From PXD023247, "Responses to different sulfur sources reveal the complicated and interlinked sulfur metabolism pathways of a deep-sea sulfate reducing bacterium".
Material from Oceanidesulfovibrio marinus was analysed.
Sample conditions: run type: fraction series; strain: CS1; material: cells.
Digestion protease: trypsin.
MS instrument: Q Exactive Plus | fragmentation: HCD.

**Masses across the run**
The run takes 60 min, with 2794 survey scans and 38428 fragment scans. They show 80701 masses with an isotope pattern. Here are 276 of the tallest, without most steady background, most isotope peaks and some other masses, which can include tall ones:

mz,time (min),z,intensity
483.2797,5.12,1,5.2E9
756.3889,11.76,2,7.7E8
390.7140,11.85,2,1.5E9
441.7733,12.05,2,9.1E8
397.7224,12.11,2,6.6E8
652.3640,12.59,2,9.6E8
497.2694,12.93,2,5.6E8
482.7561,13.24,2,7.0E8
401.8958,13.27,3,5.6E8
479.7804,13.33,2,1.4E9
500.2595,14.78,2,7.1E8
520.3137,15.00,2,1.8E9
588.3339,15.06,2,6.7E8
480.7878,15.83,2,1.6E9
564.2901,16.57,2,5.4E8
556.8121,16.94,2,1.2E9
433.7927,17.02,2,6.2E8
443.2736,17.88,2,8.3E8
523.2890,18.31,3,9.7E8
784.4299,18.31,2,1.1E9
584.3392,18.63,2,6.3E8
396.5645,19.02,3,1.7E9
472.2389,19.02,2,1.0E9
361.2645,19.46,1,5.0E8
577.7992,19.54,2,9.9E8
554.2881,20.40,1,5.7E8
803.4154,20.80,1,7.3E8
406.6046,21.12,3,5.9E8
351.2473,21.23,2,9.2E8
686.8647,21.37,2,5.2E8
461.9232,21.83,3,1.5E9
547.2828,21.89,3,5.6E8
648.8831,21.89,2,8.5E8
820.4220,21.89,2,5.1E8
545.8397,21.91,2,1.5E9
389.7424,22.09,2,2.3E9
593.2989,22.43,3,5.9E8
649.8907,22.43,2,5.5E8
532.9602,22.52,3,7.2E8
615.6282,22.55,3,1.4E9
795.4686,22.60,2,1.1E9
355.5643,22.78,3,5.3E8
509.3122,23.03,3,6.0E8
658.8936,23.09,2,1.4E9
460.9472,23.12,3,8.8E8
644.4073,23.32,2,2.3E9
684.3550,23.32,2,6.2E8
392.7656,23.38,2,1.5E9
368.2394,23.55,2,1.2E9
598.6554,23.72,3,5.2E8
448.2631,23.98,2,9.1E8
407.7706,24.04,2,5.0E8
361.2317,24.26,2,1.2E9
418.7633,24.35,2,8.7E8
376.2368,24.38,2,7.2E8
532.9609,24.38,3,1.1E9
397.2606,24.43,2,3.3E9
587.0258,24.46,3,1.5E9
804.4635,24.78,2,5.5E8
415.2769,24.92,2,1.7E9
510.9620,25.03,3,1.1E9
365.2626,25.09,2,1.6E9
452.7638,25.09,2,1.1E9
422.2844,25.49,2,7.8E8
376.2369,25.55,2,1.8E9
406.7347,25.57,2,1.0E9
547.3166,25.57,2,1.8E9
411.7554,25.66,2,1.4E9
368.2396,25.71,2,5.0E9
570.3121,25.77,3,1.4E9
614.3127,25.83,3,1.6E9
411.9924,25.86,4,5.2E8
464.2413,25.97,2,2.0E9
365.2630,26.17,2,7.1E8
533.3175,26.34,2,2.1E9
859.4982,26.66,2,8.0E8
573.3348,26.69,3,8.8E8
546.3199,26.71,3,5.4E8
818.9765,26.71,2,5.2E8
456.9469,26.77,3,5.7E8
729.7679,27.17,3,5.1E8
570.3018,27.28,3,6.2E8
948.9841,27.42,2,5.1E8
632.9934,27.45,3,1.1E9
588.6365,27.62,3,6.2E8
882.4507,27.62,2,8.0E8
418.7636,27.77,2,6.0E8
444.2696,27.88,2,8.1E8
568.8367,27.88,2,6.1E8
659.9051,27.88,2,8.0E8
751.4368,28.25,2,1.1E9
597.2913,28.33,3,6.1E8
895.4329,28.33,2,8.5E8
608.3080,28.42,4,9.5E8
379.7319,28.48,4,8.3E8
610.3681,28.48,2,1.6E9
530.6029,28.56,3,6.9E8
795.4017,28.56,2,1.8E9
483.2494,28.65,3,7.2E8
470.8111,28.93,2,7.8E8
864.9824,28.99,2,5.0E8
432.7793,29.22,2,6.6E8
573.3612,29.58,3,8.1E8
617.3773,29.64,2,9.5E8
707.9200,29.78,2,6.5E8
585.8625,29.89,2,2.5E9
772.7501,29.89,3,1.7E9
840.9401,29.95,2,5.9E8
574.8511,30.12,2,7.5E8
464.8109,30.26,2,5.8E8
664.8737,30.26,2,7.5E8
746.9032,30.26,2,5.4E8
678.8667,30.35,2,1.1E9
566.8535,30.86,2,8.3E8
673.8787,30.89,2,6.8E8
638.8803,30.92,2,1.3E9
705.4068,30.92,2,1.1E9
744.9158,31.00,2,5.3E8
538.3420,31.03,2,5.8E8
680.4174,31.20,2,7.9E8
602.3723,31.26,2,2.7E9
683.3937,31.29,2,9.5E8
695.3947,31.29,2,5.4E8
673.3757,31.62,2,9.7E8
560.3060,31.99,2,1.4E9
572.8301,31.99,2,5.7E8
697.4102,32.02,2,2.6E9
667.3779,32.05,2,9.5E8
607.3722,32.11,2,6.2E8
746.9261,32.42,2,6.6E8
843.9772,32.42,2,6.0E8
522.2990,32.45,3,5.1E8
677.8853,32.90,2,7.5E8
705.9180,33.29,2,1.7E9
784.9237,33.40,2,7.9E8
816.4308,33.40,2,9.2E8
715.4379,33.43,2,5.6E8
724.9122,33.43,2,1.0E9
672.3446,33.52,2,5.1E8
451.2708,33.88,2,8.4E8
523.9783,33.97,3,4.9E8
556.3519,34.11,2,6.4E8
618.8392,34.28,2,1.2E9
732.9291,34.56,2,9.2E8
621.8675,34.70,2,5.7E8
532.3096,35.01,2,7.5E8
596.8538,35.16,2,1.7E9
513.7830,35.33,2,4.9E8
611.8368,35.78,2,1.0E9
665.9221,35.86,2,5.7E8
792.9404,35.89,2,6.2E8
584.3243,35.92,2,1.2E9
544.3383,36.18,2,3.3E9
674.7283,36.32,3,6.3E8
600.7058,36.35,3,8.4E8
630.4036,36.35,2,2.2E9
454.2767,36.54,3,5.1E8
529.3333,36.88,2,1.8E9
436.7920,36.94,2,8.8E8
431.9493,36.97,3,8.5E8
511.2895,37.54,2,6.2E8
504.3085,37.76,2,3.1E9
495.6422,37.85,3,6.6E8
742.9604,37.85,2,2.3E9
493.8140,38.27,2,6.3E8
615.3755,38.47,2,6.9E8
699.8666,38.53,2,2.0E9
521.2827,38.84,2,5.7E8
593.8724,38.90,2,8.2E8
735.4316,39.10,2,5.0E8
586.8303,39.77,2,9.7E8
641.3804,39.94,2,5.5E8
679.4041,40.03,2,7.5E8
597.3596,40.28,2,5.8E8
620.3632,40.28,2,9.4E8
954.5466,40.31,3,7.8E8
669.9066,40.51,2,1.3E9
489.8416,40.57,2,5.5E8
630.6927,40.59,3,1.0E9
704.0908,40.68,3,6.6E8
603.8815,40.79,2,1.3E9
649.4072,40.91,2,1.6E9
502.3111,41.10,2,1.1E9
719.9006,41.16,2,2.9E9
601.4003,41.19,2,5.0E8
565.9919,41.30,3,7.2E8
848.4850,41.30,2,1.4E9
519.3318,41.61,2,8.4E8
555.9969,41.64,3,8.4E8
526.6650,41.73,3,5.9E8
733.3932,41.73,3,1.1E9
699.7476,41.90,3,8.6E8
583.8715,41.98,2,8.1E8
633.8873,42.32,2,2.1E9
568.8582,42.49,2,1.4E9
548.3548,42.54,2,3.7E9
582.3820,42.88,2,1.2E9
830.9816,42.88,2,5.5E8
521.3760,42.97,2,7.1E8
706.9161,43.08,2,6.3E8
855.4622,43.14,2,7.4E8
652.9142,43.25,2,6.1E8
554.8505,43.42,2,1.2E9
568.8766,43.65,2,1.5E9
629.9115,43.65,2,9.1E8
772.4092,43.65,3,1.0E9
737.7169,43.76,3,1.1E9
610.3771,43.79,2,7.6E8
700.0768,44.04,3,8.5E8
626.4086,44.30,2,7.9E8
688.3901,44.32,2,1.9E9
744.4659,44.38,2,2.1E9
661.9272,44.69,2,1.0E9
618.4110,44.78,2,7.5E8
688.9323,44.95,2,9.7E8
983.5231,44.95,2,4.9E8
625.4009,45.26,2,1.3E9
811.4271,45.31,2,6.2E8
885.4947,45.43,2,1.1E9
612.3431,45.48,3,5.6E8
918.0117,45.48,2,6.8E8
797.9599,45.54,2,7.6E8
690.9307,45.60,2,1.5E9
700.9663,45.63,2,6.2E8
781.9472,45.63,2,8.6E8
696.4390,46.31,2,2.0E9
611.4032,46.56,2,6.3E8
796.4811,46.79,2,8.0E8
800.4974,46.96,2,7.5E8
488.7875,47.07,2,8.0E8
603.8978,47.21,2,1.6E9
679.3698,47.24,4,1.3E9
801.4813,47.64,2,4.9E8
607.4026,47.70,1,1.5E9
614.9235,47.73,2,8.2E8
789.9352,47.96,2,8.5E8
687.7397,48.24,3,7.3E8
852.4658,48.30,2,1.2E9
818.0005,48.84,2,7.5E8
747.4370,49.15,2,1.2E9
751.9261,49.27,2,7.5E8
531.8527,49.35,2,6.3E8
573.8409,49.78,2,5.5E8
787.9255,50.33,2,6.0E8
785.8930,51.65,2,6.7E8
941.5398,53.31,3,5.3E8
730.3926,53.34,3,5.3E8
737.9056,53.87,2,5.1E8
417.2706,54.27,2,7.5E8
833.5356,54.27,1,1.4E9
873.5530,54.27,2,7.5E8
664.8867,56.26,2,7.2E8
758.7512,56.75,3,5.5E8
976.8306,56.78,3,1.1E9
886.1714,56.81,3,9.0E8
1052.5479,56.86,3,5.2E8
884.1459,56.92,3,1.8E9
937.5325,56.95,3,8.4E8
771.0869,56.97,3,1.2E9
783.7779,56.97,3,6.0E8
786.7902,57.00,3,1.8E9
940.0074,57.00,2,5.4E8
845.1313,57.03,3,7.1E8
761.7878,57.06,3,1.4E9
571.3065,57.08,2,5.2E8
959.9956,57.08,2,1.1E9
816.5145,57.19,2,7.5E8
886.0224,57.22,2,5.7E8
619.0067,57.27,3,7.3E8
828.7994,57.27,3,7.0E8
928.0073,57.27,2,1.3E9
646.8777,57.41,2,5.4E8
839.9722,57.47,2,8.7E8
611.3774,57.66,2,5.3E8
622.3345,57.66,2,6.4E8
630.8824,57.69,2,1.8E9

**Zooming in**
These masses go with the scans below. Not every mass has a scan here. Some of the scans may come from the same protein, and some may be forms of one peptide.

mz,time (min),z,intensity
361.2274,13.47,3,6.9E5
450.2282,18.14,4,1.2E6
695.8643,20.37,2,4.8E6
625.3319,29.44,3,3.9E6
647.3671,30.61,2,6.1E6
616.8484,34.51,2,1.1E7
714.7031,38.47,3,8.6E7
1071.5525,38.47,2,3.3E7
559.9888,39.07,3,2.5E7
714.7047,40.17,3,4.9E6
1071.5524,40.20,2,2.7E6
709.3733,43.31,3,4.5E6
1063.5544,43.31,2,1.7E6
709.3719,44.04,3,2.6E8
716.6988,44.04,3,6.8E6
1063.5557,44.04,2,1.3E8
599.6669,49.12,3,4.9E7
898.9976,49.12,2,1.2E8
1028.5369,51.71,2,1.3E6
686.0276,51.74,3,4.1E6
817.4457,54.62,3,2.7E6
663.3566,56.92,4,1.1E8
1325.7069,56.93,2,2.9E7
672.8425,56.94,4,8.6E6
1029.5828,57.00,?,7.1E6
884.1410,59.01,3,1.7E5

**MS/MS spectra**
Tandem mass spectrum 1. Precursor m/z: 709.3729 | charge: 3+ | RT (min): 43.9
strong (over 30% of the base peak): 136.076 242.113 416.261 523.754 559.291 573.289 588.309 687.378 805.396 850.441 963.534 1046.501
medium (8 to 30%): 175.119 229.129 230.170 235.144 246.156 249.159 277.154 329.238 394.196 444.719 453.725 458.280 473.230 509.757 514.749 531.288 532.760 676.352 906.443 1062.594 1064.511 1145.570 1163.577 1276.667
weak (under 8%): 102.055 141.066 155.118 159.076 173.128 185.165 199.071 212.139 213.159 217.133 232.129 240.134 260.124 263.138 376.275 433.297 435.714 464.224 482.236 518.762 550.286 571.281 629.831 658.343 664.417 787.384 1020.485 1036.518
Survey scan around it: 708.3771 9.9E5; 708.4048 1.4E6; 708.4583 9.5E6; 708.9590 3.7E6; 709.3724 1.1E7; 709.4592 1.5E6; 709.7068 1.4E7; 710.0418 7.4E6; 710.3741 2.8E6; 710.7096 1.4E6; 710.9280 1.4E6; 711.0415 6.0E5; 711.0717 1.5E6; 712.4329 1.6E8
Marked peaks:
- 175.119: y1 +R
- 246.156: y2 +A
- 416.261: y4 +GI
- 531.288: y5 +D
- 588.309: y6 +G
- 687.378: y7 +V
- 850.441: y8 +Y
- 1062.594: y10 +VL
- 329.238: b1 +(tmt)-V
- 458.280: b2 +E
- 676.352: b4 +MS
- 805.396: b5 +E
- 906.443: b6 +T
- 1064.511: b8 +GT
- 1163.577: b9 +V
- 1276.667: b10 +L
- 229.129: y2-NH3
- 571.281: y6-NH3
- 658.343: b4-H2O
- 787.384: b5-H2O
- 1046.501: b8-H2O
- 1145.570: b9-H2O
- 1036.518: a8
- 141.066: internal TG-H2O
- 159.076: internal TG
- 185.165: internal VL-CO
- 213.159: internal VL
- 235.144: internal YV-CO
- 242.113: internal TGT-H2O
- 249.159: internal LY-CO
- 260.124: internal TGT
- 263.138: internal YV
- 277.154: internal LY
- 102.055: imm. E
- 136.076: imm. Y
- 230.170: whole tag
Match: (tmt)-VEMSETGTVLYVGDGIAR
Conf.: 99%
Protein: ATP synthase subunit alpha (atpA, A0A6P1ZNI9)

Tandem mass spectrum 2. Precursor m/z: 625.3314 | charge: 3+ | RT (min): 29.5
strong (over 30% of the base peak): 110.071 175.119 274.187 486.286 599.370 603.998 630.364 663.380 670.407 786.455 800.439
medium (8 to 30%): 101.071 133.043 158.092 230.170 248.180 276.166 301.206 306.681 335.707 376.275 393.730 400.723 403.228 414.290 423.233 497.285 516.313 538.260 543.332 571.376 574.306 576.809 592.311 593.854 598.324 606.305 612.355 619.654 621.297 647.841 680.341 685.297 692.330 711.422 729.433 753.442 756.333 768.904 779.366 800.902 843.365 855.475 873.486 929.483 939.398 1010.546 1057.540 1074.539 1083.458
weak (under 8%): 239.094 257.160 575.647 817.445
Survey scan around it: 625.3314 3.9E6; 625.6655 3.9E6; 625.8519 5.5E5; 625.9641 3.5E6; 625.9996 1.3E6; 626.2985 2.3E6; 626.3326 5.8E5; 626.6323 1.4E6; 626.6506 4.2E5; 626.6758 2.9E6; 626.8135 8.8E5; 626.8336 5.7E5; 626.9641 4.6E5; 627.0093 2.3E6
Marked peaks:
- 175.119: y1 +R
- 274.187: y2 +V
- 403.228: y3 +E
- 516.313: y4 +I
- 663.380: y5 +F
- 800.439: y6 +H
- 400.723: y6++
- 929.483: y7 +E
- 1057.540: y8 +Q
- 301.206: b1 +(tmt)-A
- 486.286: b4 +GGA
- 599.370: b5 +I
- 670.407: b6 +A
- 817.445: b7 +M(ox)
- 1074.539: b9 +QE
- 606.305: b10++ +H
- 800.902: b13++ +FIE
- 158.092: y1-NH3
- 257.160: y2-NH3
- 753.442: b7-CH4SO
- 1010.546: b9-CH4SO
- 571.376: a5
- 603.998: p-CH4SO+++
- 619.654: p-NH3+++
- 101.071: imm. Q
- 110.071: imm. H
- 230.170: whole tag
Match: (tmt)-AGGAIAM(ox)QEHFIEVR
Conf.: 99%
Protein: Thiosulfate reductase (E8L03_06385, A0ABX6NEI8)
Probably co-isolated: (tmt)-LAESVGSC(cam)SAM(ox)DFTR [z=3] - y2 276.166, b2 414.290, y3 423.233, y4 538.260, b3 543.332, b4 630.364, y5 685.297, b5 729.433, y6 756.333, b6 786.455, y7 843.365, b7 873.486

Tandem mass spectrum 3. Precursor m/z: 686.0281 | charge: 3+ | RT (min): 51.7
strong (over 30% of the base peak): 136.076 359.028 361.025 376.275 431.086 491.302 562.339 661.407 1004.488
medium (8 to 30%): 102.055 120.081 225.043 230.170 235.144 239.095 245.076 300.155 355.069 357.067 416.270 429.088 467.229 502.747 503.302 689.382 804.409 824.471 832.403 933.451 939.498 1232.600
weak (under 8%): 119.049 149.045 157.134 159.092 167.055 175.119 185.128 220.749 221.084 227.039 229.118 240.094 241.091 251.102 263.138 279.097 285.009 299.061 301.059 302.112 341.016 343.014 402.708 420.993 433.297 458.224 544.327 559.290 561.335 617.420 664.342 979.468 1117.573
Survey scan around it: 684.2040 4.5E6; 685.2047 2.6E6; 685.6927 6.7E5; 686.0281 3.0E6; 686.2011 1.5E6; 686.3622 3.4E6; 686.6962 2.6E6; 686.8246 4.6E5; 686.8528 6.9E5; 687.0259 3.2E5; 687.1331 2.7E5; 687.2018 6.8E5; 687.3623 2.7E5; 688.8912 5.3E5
Marked peaks:
- 376.275: y1 +K(tmt)
- 491.302: y2 +D
- 562.339: y3 +A
- 661.407: y4 +V
- 824.471: y5 +Y
- 939.498: y6 +D
- 416.270: b2 +(tmt)-SV
- 503.302: b3 +S
- 689.382: b4 +W
- 804.409: b5 +D
- 933.451: b6 +E
- 1004.488: b7 +A
- 1117.573: b8 +L
- 1232.600: b9 +D
- 544.327: y3-H2O
- 157.134: internal AL-CO
- 185.128: internal AL
- 229.118: internal LD
- 235.144: internal YV-CO
- 245.076: internal DE
- 251.102: internal DY-CO
- 263.138: internal YV
- 279.097: internal DY
- 300.155: internal ALD
- 302.112: internal WD
- 102.055: imm. E
- 136.076: imm. Y
- 159.092: imm. W
- 230.170: whole tag
Match: (tmt)-SVSWDEALDYVADK(tmt)
Conf.: 99%
Protein: Thiosulfate reductase (E8L03_06385, A0ABX6NEI8)

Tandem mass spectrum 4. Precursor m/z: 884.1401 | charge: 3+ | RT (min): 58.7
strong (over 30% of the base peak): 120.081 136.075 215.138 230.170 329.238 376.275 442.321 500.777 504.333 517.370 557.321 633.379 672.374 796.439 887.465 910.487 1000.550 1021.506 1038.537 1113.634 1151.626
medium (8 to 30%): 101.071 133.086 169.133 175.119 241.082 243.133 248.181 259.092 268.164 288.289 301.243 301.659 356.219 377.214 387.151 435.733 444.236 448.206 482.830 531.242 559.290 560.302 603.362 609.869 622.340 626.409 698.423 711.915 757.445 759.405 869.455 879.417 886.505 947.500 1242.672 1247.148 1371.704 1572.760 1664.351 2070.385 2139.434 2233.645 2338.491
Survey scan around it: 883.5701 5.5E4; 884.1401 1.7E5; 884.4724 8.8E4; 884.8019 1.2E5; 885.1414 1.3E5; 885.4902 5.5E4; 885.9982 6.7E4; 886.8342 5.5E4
Marked peaks:
- 376.275: y1 +K(tmt)
- 504.333: y2 +Q
- 633.379: y3 +E
- 796.439: y4 +Y
- 910.487: y5 +N
- 1038.537: y6 +Q
- 1151.626: y7 +I
- 559.290: b3 +(tmt)-AEE
- 672.374: b4 +I
- 759.405: b5 +S
- 887.465: b6 +Q
- 1000.550: b7 +I
- 1113.634: b8 +I
- 1242.672: b9 +E
- 1371.704: b10 +E
- 1021.506: y6-NH3
- 869.455: b6-H2O
- 215.138: internal EI-CO
- 241.082: internal EE-H2O
- 243.133: internal EI
- 259.092: internal EE
- 356.219: internal IIE
- 387.151: internal EEQ
- 101.071: imm. Q
- 136.075: imm. Y
- 230.170: whole tag
Match: (tmt)-AEEISQIIEEQIQNYEQK(tmt)
Conf.: 99%
Protein: ATP synthase subunit alpha (atpA, A0A6P1ZNI9)

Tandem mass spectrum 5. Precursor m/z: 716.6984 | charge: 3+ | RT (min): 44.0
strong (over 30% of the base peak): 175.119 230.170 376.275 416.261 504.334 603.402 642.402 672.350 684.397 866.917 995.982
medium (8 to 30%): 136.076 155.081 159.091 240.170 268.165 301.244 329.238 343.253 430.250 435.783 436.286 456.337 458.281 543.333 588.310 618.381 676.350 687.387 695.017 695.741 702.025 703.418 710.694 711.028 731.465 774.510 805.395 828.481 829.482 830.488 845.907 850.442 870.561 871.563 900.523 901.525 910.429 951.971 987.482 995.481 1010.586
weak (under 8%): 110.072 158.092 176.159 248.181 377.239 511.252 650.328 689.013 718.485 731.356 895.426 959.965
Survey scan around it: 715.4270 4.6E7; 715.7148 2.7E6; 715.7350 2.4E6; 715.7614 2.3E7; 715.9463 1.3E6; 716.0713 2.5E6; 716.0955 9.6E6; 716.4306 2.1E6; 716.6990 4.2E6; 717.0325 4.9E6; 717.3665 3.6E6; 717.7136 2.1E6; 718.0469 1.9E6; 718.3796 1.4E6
Marked peaks: -
Match: unidentified

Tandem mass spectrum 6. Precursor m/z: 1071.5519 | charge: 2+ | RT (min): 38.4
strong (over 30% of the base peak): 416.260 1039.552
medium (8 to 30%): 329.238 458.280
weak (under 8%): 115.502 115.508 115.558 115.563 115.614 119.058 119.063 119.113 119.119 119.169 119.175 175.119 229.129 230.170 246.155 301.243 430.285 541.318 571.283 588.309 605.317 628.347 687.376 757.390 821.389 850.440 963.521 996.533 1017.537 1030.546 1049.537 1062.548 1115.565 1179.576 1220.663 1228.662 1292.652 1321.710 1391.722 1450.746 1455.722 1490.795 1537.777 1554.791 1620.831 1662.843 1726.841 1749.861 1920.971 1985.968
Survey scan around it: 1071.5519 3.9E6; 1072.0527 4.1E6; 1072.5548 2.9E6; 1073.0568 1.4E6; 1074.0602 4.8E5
Compared with scan 1, this peptide measures about 15.99 Da heavier. Shared peaks include that scan's b1, b2, y1, y2, y4, y6, y7 and y8. Shifted by that mass: that scan's b5 to 821.389, b9 to 1179.576, b10 to 1292.652.
Marked peaks:
- 175.119: y1 +R
- 246.155: y2 +A
- 416.260: y4 +GI
- 588.309: y6 +GD
- 687.376: y7 +V
- 850.440: y8 +Y
- 963.521: y9 +L
- 1220.663: y12 +GTV
- 1321.710: y13 +T
- 1450.746: y14 +E
- 1537.777: y15 +S
- 329.238: b1 +(tmt)-V
- 458.280: b2 +E
- 605.317: b3 +M(ox)
- 821.389: b5 +SE
- 1179.576: b9
- 1292.652: b10 +L
- 1455.722: b11 +Y
- 1554.791: b12 +V
- 1726.841: b14 +GD
- 229.129: y2-NH3
- 571.283: y6-NH3
- 1749.861: y17-CH4SO
- 541.318: b3-CH4SO
- 628.347: b4-CH4SO
- 757.390: b5-CH4SO
- 1228.662: b10-CH4SO
- 1391.722: b11-CH4SO
- 1490.795: b12-CH4SO
- 1662.843: b14-CH4SO
- 301.243: a1
- 430.285: a2
- 1039.552: p-CH4SO++
- 1062.548: p-H2O++
- 230.170: whole tag
Match: (tmt)-VEM(ox)SETGTVLYVGDGIAR
Conf.: 99%
Protein: ATP synthase subunit alpha (atpA, A0A6P1ZNI9)

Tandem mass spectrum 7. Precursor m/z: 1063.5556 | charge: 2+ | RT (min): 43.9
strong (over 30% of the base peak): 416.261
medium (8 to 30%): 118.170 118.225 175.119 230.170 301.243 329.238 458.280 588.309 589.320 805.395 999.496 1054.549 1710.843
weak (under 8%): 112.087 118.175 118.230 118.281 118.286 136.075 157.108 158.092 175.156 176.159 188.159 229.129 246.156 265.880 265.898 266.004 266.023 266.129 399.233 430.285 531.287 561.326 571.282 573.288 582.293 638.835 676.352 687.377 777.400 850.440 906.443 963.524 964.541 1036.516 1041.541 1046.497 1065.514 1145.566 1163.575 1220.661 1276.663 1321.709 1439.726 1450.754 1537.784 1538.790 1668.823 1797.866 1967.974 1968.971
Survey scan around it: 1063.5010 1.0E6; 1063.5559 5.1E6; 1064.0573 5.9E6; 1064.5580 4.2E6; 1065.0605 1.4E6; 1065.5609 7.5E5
The same neutral mass as scan 1, in a different charge state and at about the same time. Recurring here: that scan's b10, y1, y2, y4, y5, y6, y7 and y8.
Marked peaks:
- 175.119: y1 +R
- 246.156: y2 +A
- 416.261: y4 +GI
- 531.287: y5 +D
- 588.309: y6 +G
- 687.377: y7 +V
- 850.440: y8 +Y
- 963.524: y9 +L
- 1220.661: y12 +GTV
- 1321.709: y13 +T
- 1450.754: y14 +E
- 1537.784: y15 +S
- 1668.823: y16 +M
- 1797.866: y17 +E
- 329.238: b1 +(tmt)-V
- 458.280: b2 +E
- 589.320: b3 +M
- 676.352: b4 +S
- 805.395: b5 +E
- 906.443: b6 +T
- 1163.575: b9 +GTV
- 1276.663: b10 +L
- 1439.726: b11 +Y
- 1538.790: b12 +V
- 1710.843: b14 +GD
- 157.108: y1-H2O
- 158.092: y1-NH3
- 229.129: y2-NH3
- 399.233: y4-NH3
- 571.282: y6-NH3
- 1046.497: b8-H2O
- 1145.566: b9-H2O
- 301.243: a1
- 430.285: a2
- 561.326: a3
- 777.400: a5
- 1054.549: p-H2O++
- 112.087: imm. R-NH3
- 136.075: imm. Y
- 230.170: whole tag
Match: (tmt)-VEMSETGTVLYVGDGIAR
Conf.: 99%
Protein: ATP synthase subunit alpha (atpA, A0A6P1ZNI9)

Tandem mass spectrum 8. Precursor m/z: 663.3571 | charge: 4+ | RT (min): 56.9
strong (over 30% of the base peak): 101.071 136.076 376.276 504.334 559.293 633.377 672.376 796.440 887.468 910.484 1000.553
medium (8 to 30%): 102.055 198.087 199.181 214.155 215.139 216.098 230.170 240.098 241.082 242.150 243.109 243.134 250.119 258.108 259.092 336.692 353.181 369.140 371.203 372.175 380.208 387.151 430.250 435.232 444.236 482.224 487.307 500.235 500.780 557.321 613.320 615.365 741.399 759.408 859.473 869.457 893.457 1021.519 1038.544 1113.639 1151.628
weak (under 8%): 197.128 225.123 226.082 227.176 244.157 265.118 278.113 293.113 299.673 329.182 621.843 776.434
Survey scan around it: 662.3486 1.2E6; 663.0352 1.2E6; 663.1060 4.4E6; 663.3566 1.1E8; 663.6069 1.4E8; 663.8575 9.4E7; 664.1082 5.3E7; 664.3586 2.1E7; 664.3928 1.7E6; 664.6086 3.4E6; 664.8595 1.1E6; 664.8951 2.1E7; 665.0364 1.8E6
Same neutral mass as scan 4, at another charge, but 2 min earlier. Shared peaks include scan 4's b8, y1, y2, y3, y4, y5, y6 and y7.
Marked peaks:
- 376.276: y1 +K(tmt)
- 504.334: y2 +Q
- 633.377: y3 +E
- 796.440: y4 +Y
- 910.484: y5 +N
- 1038.544: y6 +Q
- 1151.628: y7 +I
- 430.250: b2 +(tmt)-AE
- 559.293: b3 +E
- 672.376: b4 +I
- 759.408: b5 +S
- 887.468: b6 +Q
- 1000.553: b7 +I
- 1113.639: b8 +I
- 487.307: y2-NH3
- 244.157: y2-NH3++
- 615.365: y3-H2O
- 893.457: y5-NH3
- 1021.519: y6-NH3
- 741.399: b5-H2O
- 869.457: b6-H2O
- 859.473: a6
- 198.087: internal SQ-H2O
- 199.181: internal II-CO
- 214.155: internal QI-CO
- 215.139: internal EI-CO
- 216.098: internal SQ
- 225.123: internal EI-H2O
- 227.176: internal II
- 240.098: internal EQ-H2O
- 241.082: internal EE-H2O
- 242.150: internal QI
- 243.109: internal QN
- 243.134: internal EI
- 250.119: internal NY-CO
- 258.108: internal EQ
- 259.092: internal EE
- 265.118: internal YE-CO
- 278.113: internal NY
- 293.113: internal YE
- 329.182: internal ISQ
- 369.140: internal EEQ-H2O
- 372.175: internal EEI
- 387.151: internal EEQ
- 500.235: internal IEEQ
- 101.071: imm. Q
- 102.055: imm. E
- 136.076: imm. Y
- 230.170: whole tag
Match: (tmt)-AEEISQIIEEQIQNYEQK(tmt)
Conf.: 99%
Protein: ATP synthase subunit alpha (atpA, A0A6P1ZNI9)

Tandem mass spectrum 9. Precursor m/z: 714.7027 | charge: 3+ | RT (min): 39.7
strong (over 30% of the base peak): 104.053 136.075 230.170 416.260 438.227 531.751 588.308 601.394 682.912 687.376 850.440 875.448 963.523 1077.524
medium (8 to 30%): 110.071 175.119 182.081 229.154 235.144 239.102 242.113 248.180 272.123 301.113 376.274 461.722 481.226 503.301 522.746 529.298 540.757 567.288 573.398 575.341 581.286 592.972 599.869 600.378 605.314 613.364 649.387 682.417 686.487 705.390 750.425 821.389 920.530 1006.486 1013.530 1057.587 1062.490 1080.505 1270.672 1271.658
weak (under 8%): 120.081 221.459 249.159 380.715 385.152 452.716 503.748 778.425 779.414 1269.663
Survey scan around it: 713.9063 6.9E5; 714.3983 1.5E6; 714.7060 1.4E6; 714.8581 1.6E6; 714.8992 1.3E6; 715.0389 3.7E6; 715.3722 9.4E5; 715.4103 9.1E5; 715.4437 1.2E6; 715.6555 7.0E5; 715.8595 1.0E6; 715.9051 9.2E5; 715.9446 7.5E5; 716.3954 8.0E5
The same neutral mass as scan 6, in a different charge state. Recurring here: that scan's b3, b5, y1, y4, y6, y7, y8 and y9.
Marked peaks:
- 175.119: y1 +R
- 416.260: y4 +GIA
- 588.308: y6 +GD
- 687.376: y7 +V
- 850.440: y8 +Y
- 963.523: y9 +L
- 605.314: b3 +(tmt)-VEM(ox)
- 821.389: b5 +SE
- 1080.505: b8 +TGT
- 1062.490: b8-H2O
- 272.123: internal VGD
- 104.053: imm. M
- 136.075: imm. Y
- 230.170: whole tag
Match: (tmt)-VEM(ox)SETGTVLYVGDGIAR
Conf.: 99%
Protein: ATP synthase subunit alpha (atpA, A0A6P1ZNI9)

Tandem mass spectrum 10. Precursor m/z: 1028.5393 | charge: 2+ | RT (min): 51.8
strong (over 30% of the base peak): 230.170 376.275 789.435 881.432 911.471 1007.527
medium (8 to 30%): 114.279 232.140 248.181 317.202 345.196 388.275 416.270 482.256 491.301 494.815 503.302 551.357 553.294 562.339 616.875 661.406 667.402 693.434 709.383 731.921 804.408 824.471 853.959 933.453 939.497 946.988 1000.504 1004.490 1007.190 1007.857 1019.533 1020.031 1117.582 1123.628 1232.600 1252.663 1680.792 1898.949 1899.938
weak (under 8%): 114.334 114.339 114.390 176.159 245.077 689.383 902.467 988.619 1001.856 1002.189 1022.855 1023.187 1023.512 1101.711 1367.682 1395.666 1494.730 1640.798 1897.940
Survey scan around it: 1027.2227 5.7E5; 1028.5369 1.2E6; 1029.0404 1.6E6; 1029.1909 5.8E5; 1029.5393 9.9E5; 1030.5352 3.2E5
Same neutral mass as scan 3, at another charge and at about the same time. Recurring here: that scan's b7, b9, y1, y2, y3, y4, y5 and y6.
Marked peaks:
- 376.275: y1 +K(tmt)
- 491.301: y2 +D
- 562.339: y3 +A
- 661.406: y4 +V
- 824.471: y5 +Y
- 939.497: y6 +D
- 1123.628: y8 +AL
- 1252.663: y9 +E
- 1367.682: y10 +D
- 1640.798: y12 +SW
- 317.202: b1 +(tmt)-S
- 416.270: b2 +V
- 503.302: b3 +S
- 689.383: b4 +W
- 804.408: b5 +D
- 933.453: b6 +E
- 1004.490: b7 +A
- 1232.600: b9 +LD
- 1395.666: b10 +Y
- 1494.730: b11 +V
- 1680.792: b13 +AD
- 388.275: a2
- 1019.533: p-H2O++
- 245.077: internal DE
- 230.170: whole tag
- 1020.031: p-H2O++ isotope
Match: (tmt)-SVSWDEALDYVADK(tmt)
Conf.: 99%
Protein: Thiosulfate reductase (E8L03_06385, A0ABX6NEI8)

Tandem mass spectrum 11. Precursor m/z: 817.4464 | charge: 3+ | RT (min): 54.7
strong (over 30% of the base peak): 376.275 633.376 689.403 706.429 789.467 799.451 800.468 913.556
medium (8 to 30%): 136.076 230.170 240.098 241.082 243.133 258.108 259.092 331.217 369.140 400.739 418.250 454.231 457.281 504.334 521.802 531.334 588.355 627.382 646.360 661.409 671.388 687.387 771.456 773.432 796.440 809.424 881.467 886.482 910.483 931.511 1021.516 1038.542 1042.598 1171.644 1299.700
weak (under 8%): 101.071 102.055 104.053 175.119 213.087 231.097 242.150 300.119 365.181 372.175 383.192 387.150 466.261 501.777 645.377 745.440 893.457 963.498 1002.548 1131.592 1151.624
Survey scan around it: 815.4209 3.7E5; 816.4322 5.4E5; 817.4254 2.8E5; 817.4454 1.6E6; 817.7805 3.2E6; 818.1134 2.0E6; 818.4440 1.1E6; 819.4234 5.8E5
Compared with scan 4, this peptide measures about 200.08 Da lighter. Shared peaks include scan 4's y1, y2, y3, y4, y5, y6 and y7. Moved by the same mass: scan 4's b6 to 687.387 (b4 here), b7 to 800.468 (b5 here), b8 to 913.556 (b6 here), b9 to 1042.598 (b7 here), b10 to 1171.644 (b8 here).
Marked peaks:
- 376.275: y1 +K(tmt)
- 504.334: y2 +Q
- 633.376: y3 +E
- 796.440: y4 +Y
- 910.483: y5 +N
- 1038.542: y6 +Q
- 1151.624: y7 +I
- 687.387: b4
- 800.468: b5 +I
- 913.556: b6 +I
- 1042.598: b7 +E
- 1171.644: b8 +E
- 1299.700: b9 +Q
- 893.457: y5-NH3
- 1021.516: y6-NH3
- 331.217: a1
- 531.334: a3
- 369.140: internal EEQ-H2O
- 372.175: internal IEE
- 387.150: internal EEQ
- 101.071: imm. Q
- 102.055: imm. E
- 136.076: imm. Y
- 230.170: whole tag
Match: (tmt)-EISQIIEEQIQNYEQK(tmt)
Conf.: 99%
Protein: ATP synthase subunit alpha (atpA, A0A6P1ZNI9)

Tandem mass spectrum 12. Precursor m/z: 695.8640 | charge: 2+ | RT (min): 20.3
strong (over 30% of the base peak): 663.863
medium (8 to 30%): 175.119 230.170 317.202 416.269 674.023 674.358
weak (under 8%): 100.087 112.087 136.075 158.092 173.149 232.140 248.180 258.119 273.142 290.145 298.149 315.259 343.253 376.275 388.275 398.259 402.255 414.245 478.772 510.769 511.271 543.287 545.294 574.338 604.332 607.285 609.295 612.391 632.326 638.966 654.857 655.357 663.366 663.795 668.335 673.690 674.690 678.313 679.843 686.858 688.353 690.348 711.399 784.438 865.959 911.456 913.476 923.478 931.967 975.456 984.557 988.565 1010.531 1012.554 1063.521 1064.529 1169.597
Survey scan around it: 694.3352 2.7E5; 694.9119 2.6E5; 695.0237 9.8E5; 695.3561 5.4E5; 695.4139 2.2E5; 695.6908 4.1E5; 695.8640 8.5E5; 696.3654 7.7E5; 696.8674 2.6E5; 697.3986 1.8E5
Marked peaks:
- 175.119: y1 +R
- 232.140: y2 +G
- 607.285: y5 +EVM(ox)
- 975.456: y9
- 317.202: b1 +(tmt)-S
- 416.269: b2 +V
- 612.391: b4 +PV
- 784.438: b6 +GD
- 913.476: b7 +E
- 1012.554: b8 +V
- 158.092: y1-NH3
- 414.245: y4-CH4SO
- 543.287: y5-CH4SO
- 911.456: y9-CH4SO
- 1010.531: y10-CH4SO
- 398.259: b2-H2O
- 388.275: a2
- 984.557: a8
- 663.863: p-CH4SO++
- 686.858: p-H2O++
- 112.087: imm. R-NH3
- 230.170: whole tag
Match: (tmt)-SVPVGDEVM(ox)GR
Conf.: 99%
Protein: ATP synthase subunit alpha (atpA, A0A6P1ZNI9)

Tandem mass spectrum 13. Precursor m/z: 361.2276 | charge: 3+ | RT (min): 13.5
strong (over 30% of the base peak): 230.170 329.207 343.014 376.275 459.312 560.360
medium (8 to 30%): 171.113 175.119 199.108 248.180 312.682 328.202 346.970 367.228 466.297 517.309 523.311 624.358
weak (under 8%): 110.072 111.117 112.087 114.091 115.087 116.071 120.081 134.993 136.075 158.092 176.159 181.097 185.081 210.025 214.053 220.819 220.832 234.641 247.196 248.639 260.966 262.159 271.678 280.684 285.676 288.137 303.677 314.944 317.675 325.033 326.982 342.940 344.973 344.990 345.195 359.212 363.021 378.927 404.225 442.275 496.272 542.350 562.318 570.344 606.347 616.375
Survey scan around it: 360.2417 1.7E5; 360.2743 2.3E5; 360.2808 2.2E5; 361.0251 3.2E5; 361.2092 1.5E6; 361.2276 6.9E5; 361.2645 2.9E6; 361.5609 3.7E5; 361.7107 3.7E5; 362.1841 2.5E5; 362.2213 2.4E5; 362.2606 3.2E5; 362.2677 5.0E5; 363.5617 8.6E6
Marked peaks:
- 175.119: y1 +R
- 404.225: y3 +QT
- 517.309: y4 +L
- 616.375: y5 +V
- 367.228: b1 +(tmt)-H
- 466.297: b2 +V
- 158.092: y1-NH3
- 110.072: imm. H
- 112.087: imm. R-NH3
- 230.170: whole tag
Match: (tmt)-HVVLQTR
Conf.: 90%
Protein: Thiosulfate reductase (E8L03_06385, A0ABX6NEI8)

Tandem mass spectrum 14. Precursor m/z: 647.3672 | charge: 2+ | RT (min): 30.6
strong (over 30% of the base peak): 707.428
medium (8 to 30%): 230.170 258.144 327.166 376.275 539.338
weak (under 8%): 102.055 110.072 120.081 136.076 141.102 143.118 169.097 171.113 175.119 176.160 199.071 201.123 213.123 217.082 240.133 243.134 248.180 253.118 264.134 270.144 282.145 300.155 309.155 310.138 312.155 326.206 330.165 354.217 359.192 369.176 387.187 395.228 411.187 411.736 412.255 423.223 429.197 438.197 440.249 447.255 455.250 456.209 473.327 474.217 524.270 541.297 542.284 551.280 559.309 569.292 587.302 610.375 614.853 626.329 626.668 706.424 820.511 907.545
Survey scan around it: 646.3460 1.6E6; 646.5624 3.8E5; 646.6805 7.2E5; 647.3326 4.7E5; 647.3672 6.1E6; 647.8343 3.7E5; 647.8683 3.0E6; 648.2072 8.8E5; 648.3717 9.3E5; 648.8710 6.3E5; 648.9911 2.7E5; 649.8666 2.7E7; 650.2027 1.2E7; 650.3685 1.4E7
Marked peaks:
- 376.275: y1 +K(tmt)
- 539.338: y2 +Y
- 610.375: y3 +A
- 707.428: y4 +P
- 820.511: y5 +L
- 907.545: y6 +S
- 258.144: b3 +SGL
- 387.187: b4 +E
- 474.217: b5 +S
- 587.302: b6 +L
- 240.133: b3-H2O
- 369.176: b4-H2O
- 456.209: b5-H2O
- 569.292: b6-H2O
- 359.192: a4
- 559.309: a6
- 141.102: internal PA-CO
- 143.118: internal GL-CO
- 169.097: internal PA
- 171.113: internal GL
- 199.071: internal ES-H2O
- 201.123: internal SL
- 217.082: internal ES
- 243.134: internal LE
- 282.145: internal GLE-H2O
- 300.155: internal GLE
- 312.155: internal LES-H2O
- 330.165: internal LES
- 102.055: imm. E
- 136.076: imm. Y
- 230.170: whole tag
Match: SGLESLPAYK(tmt)
Conf.: 99%
Protein: Thiosulfate reductase (E8L03_06385, A0ABX6NEI8)

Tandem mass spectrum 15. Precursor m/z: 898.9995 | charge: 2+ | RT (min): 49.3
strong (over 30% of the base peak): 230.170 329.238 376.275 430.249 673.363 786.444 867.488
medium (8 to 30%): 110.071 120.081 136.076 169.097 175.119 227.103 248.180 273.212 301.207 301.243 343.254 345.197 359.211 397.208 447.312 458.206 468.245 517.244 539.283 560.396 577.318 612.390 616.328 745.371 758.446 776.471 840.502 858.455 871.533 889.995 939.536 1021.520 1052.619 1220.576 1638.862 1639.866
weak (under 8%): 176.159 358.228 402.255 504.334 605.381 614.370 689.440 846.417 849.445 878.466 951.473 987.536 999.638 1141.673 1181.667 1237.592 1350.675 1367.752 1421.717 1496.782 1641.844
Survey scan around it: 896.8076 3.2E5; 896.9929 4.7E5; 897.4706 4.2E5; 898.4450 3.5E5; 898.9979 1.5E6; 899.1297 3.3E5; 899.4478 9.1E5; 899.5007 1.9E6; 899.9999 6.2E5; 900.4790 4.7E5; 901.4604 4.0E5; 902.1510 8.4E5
Marked peaks:
- 376.275: y1 +K(tmt)
- 447.312: y2 +A
- 560.396: y3 +L
- 689.440: y4 +E
- 776.471: y5 +S
- 939.536: y6 +Y
- 1052.619: y7 +I
- 1181.667: y8 +E
- 1367.752: y9 +W
- 1496.782: y10 +E
- 301.207: b1 +(tmt)-A
- 430.249: b2 +E
- 616.328: b3 +W
- 745.371: b4 +E
- 858.455: b5 +I
- 1021.520: b6 +Y
- 1237.592: b8 +SE
- 1350.675: b9 +L
- 1421.717: b10 +A
- 273.212: a1
- 402.255: a2
- 889.995: p-H2O++
- 136.076: imm. Y
- 230.170: whole tag
Match: (tmt)-AEWEIYSELAK(tmt)
Conf.: 99%
Protein: Thiosulfate reductase (E8L03_06385, A0ABX6NEI8)

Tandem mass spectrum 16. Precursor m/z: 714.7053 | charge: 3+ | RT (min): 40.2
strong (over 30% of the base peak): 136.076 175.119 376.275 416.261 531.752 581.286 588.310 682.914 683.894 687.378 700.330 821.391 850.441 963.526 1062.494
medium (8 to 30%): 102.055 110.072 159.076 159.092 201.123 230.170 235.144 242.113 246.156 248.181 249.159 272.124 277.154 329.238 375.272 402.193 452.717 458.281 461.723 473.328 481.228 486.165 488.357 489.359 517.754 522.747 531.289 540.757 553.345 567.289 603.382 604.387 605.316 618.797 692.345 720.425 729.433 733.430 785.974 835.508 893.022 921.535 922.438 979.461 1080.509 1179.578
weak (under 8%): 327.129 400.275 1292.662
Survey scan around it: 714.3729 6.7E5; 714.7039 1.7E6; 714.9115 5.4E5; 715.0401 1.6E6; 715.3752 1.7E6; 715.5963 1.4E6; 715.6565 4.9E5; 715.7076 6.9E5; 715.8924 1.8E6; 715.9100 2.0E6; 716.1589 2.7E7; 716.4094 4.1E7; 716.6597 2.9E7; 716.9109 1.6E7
Same neutral mass as scan 6, in a different charge state, but 2 min later. Shared peaks include scan 6's b10, y1, y2, y4, y6, y7, y8 and y9.
Marked peaks:
- 175.119: y1 +R
- 246.156: y2 +A
- 416.261: y4 +GI
- 531.289: y5 +D
- 588.310: y6 +G
- 687.378: y7 +V
- 850.441: y8 +Y
- 963.526: y9 +L
- 329.238: b1 +(tmt)-V
- 458.281: b2 +E
- 605.316: b3 +M(ox)
- 692.345: b4 +S
- 821.391: b5 +E
- 922.438: b6 +T
- 979.461: b7 +G
- 1080.509: b8 +T
- 1179.578: b9 +V
- 1292.662: b10 +L
- 1062.494: b8-H2O
- 159.076: internal TG
- 201.123: internal TV
- 249.159: internal LY-CO
- 272.124: internal VGD
- 277.154: internal LY
- 102.055: imm. E
- 136.076: imm. Y
- 230.170: whole tag
Match: (tmt)-VEM(ox)SETGTVLYVGDGIAR
Conf.: 99%
Protein: ATP synthase subunit alpha (atpA, A0A6P1ZNI9)

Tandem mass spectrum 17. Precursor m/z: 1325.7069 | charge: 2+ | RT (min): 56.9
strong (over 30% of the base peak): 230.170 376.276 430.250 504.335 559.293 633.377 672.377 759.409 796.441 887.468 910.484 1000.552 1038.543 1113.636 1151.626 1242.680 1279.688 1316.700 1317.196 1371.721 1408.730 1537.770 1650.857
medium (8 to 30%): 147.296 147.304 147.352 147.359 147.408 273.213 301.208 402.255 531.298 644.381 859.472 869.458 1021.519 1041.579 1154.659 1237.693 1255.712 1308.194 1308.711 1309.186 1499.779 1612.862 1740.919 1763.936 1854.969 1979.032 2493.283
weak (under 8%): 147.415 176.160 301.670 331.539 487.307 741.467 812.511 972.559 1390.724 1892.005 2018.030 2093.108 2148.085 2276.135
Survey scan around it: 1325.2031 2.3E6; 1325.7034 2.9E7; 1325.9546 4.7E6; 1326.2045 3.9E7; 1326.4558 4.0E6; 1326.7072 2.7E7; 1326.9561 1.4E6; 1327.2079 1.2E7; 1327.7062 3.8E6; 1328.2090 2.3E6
Same neutral mass as scan 8, in a different charge state and at about the same time. The peaks in common include that scan's b8, y1, y2, y3, y4, y5, y6 and y7.
Marked peaks:
- 376.276: y1 +K(tmt)
- 504.335: y2 +Q
- 633.377: y3 +E
- 796.441: y4 +Y
- 910.484: y5 +N
- 1038.543: y6 +Q
- 1151.626: y7 +I
- 1279.688: y8 +Q
- 1408.730: y9 +E
- 1537.770: y10 +E
- 1650.857: y11 +I
- 1763.936: y12 +I
- 1892.005: y13 +Q
- 1979.032: y14 +S
- 301.208: b1 +(tmt)-A
- 430.250: b2 +E
- 559.293: b3 +E
- 672.377: b4 +I
- 759.409: b5 +S
- 887.468: b6 +Q
- 1000.552: b7 +I
- 1113.636: b8 +I
- 1242.680: b9 +E
- 1371.721: b10 +E
- 1499.779: b11 +Q
- 1612.862: b12 +I
- 1740.919: b13 +Q
- 1854.969: b14 +N
- 2018.030: b15 +Y
- 487.307: y2-NH3
- 1021.519: y6-NH3
- 1390.724: y9-H2O
- 869.458: b6-H2O
- 273.213: a1
- 402.255: a2
- 531.298: a3
- 644.381: a4
- 859.472: a6
- 972.559: a7
- 1316.700: p-H2O++
- 1317.196: p-NH3++
- 230.170: whole tag
Match: (tmt)-AEEISQIIEEQIQNYEQK(tmt)
Conf.: 99%
Protein: ATP synthase subunit alpha (atpA, A0A6P1ZNI9)

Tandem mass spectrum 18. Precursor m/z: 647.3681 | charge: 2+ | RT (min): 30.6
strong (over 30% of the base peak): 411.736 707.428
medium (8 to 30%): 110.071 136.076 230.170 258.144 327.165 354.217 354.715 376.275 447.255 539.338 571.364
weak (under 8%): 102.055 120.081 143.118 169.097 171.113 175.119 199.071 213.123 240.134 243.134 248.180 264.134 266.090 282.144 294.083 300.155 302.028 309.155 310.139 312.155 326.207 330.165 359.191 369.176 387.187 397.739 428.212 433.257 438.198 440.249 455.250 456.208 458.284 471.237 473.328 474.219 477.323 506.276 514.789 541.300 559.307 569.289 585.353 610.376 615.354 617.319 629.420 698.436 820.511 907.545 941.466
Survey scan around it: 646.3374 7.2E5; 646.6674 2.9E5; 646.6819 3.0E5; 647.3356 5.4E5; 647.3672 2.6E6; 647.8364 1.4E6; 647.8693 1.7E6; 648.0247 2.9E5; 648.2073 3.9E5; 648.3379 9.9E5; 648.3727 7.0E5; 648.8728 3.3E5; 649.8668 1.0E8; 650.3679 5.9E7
The same precursor as scan 14 and at about the same time. Shared peaks include that scan's b4, b5, y1, y2, y3, y4, y5 and y6.
Marked peaks:
- 376.275: y1 +K(tmt)
- 539.338: y2 +Y
- 610.376: y3 +A
- 707.428: y4 +P
- 820.511: y5 +L
- 907.545: y6 +S
- 258.144: b3 +SGL
- 387.187: b4 +E
- 474.219: b5 +S
- 240.134: b3-H2O
- 369.176: b4-H2O
- 456.208: b5-H2O
- 569.289: b6-H2O
- 359.191: a4
- 143.118: internal GL-CO
- 169.097: internal PA
- 171.113: internal GL
- 243.134: internal LE
- 282.144: internal GLE-H2O
- 300.155: internal GLE
- 312.155: internal LES-H2O
- 330.165: internal LES
- 102.055: imm. E
- 136.076: imm. Y
- 230.170: whole tag
Match: SGLESLPAYK(tmt)
Conf.: 99%
Protein: Thiosulfate reductase (E8L03_06385, A0ABX6NEI8)

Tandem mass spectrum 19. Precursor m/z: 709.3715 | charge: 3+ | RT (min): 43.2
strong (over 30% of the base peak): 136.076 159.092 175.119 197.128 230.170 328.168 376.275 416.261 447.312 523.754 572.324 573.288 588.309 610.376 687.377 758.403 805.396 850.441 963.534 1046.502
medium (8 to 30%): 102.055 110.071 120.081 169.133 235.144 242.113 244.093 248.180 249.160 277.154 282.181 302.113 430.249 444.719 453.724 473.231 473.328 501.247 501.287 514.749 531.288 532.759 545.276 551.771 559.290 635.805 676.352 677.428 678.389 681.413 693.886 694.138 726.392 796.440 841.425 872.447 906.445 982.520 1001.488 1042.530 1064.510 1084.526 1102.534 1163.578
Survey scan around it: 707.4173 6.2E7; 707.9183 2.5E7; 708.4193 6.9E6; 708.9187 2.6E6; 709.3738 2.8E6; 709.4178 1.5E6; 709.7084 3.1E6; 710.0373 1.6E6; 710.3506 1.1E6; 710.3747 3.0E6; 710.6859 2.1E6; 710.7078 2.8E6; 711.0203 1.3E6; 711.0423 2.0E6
The same neutral mass as scan 7, in a different charge state. The peaks in common include that scan's b6, b9, y1, y4, y5, y6, y7 and y8.
Marked peaks:
- 175.119: y1 +R
- 416.261: y4 +GIA
- 531.288: y5 +D
- 588.309: y6 +G
- 687.377: y7 +V
- 850.441: y8 +Y
- 676.352: b4
- 805.396: b5 +E
- 906.445: b6 +T
- 1064.510: b8 +GT
- 1163.578: b9 +V
- 1046.502: b8-H2O
- 102.055: imm. E
- 136.076: imm. Y
- 230.170: whole tag
Match: (tmt)-VEMSETGTVLYVGDGIAR
Conf.: 99%
Protein: ATP synthase subunit alpha (atpA, A0A6P1ZNI9)

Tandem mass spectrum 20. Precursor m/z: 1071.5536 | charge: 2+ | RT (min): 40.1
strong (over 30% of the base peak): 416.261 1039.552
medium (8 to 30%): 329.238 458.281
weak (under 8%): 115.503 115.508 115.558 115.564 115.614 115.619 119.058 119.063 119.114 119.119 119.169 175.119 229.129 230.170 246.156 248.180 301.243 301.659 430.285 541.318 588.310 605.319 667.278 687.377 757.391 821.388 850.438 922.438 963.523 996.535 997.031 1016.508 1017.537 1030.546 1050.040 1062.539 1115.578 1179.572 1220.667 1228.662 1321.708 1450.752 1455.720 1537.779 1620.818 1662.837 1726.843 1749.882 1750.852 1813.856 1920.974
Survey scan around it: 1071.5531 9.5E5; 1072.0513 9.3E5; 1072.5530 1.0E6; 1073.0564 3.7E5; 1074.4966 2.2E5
The same neutral mass as scan 16, at another charge and at about the same time. Shared peaks include scan 16's b9, y1, y2, y4, y6, y7, y8 and y9.
Marked peaks:
- 175.119: y1 +R
- 246.156: y2 +A
- 416.261: y4 +GI
- 588.310: y6 +GD
- 687.377: y7 +V
- 850.438: y8 +Y
- 963.523: y9 +L
- 1220.667: y12 +GTV
- 1321.708: y13 +T
- 1450.752: y14 +E
- 1537.779: y15 +S
- 1813.856: y17 +EM(ox)
- 329.238: b1 +(tmt)-V
- 458.281: b2 +E
- 605.319: b3 +M(ox)
- 821.388: b5 +SE
- 922.438: b6 +T
- 1179.572: b9 +GTV
- 1455.720: b11 +LY
- 1726.843: b14 +VGD
- 229.129: y2-NH3
- 1620.818: y16-CH4SO
- 541.318: b3-CH4SO
- 757.391: b5-CH4SO
- 1016.508: b8-CH4SO
- 1115.578: b9-CH4SO
- 1228.662: b10-CH4SO
- 1662.837: b14-CH4SO
- 301.243: a1
- 430.285: a2
- 1039.552: p-CH4SO++
- 1062.539: p-H2O++
- 230.170: whole tag
Match: (tmt)-VEM(ox)SETGTVLYVGDGIAR
Conf.: 99%
Protein: ATP synthase subunit alpha (atpA, A0A6P1ZNI9)

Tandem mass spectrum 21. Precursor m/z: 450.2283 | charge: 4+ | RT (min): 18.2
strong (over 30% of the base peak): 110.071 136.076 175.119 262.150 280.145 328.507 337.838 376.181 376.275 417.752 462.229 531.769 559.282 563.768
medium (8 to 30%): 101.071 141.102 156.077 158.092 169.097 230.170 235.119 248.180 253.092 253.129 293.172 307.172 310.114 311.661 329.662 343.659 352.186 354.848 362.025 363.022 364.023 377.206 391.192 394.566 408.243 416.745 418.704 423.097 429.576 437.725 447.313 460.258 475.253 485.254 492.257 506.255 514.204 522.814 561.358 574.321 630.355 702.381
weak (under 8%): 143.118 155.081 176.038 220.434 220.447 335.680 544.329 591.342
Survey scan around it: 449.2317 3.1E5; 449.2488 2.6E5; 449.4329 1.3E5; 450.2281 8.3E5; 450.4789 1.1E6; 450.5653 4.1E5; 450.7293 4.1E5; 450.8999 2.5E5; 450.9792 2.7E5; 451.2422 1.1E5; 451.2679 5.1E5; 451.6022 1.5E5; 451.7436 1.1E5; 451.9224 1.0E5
Marked peaks:
- 175.119: y1 +R
- 262.150: y2 +S
- 391.192: y3 +E
- 462.229: y4 +A
- 559.282: y5 +P
- 280.145: y5++
- 377.206: b1 +(tmt)-M(ox)
- 307.172: b3++ +VH
- 335.680: b4++ +G
- 437.725: b6++ +FG
- 506.255: b7++ +H
- 337.838: b7+++
- 563.768: b8++ +D
- 376.181: b8+++
- 158.092: y1-NH3
- 141.102: internal PA-CO
- 169.097: internal PA
- 253.092: internal HD
- 310.114: internal GHD
- 110.071: imm. H
- 230.170: whole tag
Match: (tmt)-M(ox)VHGFGHDLPAESR
Conf.: 99%
Protein: Thiosulfate reductase (E8L03_06385, A0ABX6NEI8)

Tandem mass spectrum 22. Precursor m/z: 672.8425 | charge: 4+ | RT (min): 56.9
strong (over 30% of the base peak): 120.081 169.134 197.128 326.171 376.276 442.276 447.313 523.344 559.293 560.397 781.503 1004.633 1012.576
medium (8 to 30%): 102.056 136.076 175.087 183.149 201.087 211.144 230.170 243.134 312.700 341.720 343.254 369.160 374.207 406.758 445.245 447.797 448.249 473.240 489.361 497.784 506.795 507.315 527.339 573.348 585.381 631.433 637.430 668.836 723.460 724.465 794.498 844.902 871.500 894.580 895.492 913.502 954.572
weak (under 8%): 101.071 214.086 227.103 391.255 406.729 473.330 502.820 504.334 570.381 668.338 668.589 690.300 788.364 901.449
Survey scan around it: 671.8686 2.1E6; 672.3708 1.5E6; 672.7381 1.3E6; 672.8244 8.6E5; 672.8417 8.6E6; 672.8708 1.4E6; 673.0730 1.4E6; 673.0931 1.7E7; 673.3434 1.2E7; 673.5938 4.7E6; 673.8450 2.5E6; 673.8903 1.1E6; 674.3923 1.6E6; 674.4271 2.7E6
Marked peaks:
- 376.276: y1 +K(tmt)
- 504.334: y2 +Q
- 788.364: y10++
- 844.902: y11++ +I
- 901.449: y12++ +I
- 559.293: b3 +(tmt)-AEE
- 668.338: p-H2O++++
- 668.589: p-NH3++++
- 101.071: imm. Q
- 102.056: imm. E
- 136.076: imm. Y
- 230.170: whole tag
- 668.836: p-NH3++++ isotope
Match: (tmt)-AEEISQIIEEQIQNYEQK(tmt) + a calcium ion in place of two protons (+37.947 Da) (site open)
Conf.: 30%
Lower-ranked matches: another sequence or form 70%
Protein: ATP synthase subunit alpha (atpA, A0A6P1ZNI9), if the peptide is right

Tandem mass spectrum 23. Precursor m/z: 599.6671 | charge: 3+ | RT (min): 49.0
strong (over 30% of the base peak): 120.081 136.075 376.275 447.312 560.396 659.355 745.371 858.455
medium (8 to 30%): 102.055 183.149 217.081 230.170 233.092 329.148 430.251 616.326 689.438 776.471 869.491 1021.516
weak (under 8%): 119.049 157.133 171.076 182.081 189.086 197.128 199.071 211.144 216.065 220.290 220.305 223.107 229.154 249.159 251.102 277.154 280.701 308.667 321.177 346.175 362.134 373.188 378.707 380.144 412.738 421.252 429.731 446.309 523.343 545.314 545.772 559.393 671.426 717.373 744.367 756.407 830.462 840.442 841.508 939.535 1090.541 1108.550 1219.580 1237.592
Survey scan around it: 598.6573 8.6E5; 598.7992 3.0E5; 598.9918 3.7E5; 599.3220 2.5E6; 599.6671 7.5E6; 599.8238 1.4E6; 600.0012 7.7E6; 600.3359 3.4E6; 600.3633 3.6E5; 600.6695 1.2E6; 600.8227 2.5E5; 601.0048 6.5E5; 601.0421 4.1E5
Same neutral mass as scan 15, in a different charge state and at about the same time. The peaks in common include scan 15's b6, b8, y1, y2, y3, y4, y5 and y6.
Marked peaks:
- 376.275: y1 +K(tmt)
- 447.312: y2 +A
- 560.396: y3 +L
- 280.701: y3++
- 689.438: y4 +E
- 776.471: y5 +S
- 939.535: y6 +Y
- 430.251: b2 +(tmt)-AE
- 616.326: b3 +W
- 745.371: b4 +E
- 858.455: b5 +I
- 1021.516: b6 +Y
- 1108.550: b7 +S
- 1237.592: b8 +E
- 671.426: y4-H2O
- 840.442: b5-H2O
- 1090.541: b7-H2O
- 1219.580: b8-H2O
- 717.373: a4
- 830.462: a5
- 189.086: internal SE-CO
- 199.071: internal SE-H2O
- 217.081: internal SE
- 223.107: internal YS-CO
- 233.092: internal YS-H2O
- 249.159: internal IY-CO
- 251.102: internal YS
- 277.154: internal IY
- 362.134: internal YSE-H2O
- 380.144: internal YSE
- 102.055: imm. E
- 136.075: imm. Y
- 230.170: whole tag
Match: (tmt)-AEWEIYSELAK(tmt)
Conf.: 99%
Protein: Thiosulfate reductase (E8L03_06385, A0ABX6NEI8)

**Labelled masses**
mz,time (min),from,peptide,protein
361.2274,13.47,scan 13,(tmt)-HVVLQTR,Thiosulfate reductase (A0ABX6NEI8)
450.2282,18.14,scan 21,(tmt)-M(ox)VHGFGHDLPAESR,Thiosulfate reductase (A0ABX6NEI8)
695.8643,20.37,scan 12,(tmt)-SVPVGDEVM(ox)GR,atpA
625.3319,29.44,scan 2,(tmt)-AGGAIAM(ox)QEHFIEVR,Thiosulfate reductase (A0ABX6NEI8)
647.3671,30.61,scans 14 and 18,SGLESLPAYK(tmt),Thiosulfate reductase (A0ABX6NEI8)
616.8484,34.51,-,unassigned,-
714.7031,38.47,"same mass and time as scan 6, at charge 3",(tmt)-VEM(ox)SETGTVLYVGDGIAR,atpA
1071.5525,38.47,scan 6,(tmt)-VEM(ox)SETGTVLYVGDGIAR,atpA
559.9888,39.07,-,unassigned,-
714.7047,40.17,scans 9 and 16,(tmt)-VEM(ox)SETGTVLYVGDGIAR,atpA
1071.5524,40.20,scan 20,(tmt)-VEM(ox)SETGTVLYVGDGIAR,atpA
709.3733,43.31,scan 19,(tmt)-VEMSETGTVLYVGDGIAR,atpA
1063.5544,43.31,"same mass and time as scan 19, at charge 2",(tmt)-VEMSETGTVLYVGDGIAR,atpA
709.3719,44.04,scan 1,(tmt)-VEMSETGTVLYVGDGIAR,atpA
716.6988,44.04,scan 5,unassigned,-
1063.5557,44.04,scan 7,(tmt)-VEMSETGTVLYVGDGIAR,atpA
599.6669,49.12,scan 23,(tmt)-AEWEIYSELAK(tmt),Thiosulfate reductase (A0ABX6NEI8)
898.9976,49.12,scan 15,(tmt)-AEWEIYSELAK(tmt),Thiosulfate reductase (A0ABX6NEI8)
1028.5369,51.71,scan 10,(tmt)-SVSWDEALDYVADK(tmt),Thiosulfate reductase (A0ABX6NEI8)
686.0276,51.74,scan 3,(tmt)-SVSWDEALDYVADK(tmt),Thiosulfate reductase (A0ABX6NEI8)
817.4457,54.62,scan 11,(tmt)-EISQIIEEQIQNYEQK(tmt),atpA
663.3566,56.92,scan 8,(tmt)-AEEISQIIEEQIQNYEQK(tmt),atpA
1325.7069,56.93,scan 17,(tmt)-AEEISQIIEEQIQNYEQK(tmt),atpA
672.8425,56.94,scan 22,"(tmt)-AEEISQIIEEQIQNYEQK(tmt) plus a calcium ion in place of two protons (+37.947 Da), site not determined (only a guess)","atpA, if the peptide is right"
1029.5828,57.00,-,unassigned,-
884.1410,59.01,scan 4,(tmt)-AEEISQIIEEQIQNYEQK(tmt),atpA

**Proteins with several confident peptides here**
- Scans 1, 4, 6, 7, 8, 9, 11, 12, 16, 17, 19 and 20: 4 peptides of ATP synthase subunit alpha (atpA, A0A6P1ZNI9). These scans cover residues 5-40 and 96-106 of its 502 residues. Scan 22 may belong here too.
- Scans 2, 3, 10, 13, 14, 15, 18, 21 and 23: 6 peptides of Thiosulfate reductase (E8L03_06385, A0ABX6NEI8). These scans cover residues 79-92, 165-171, 474-484, 553-562, 646-659 and 681-695 of its 699 residues.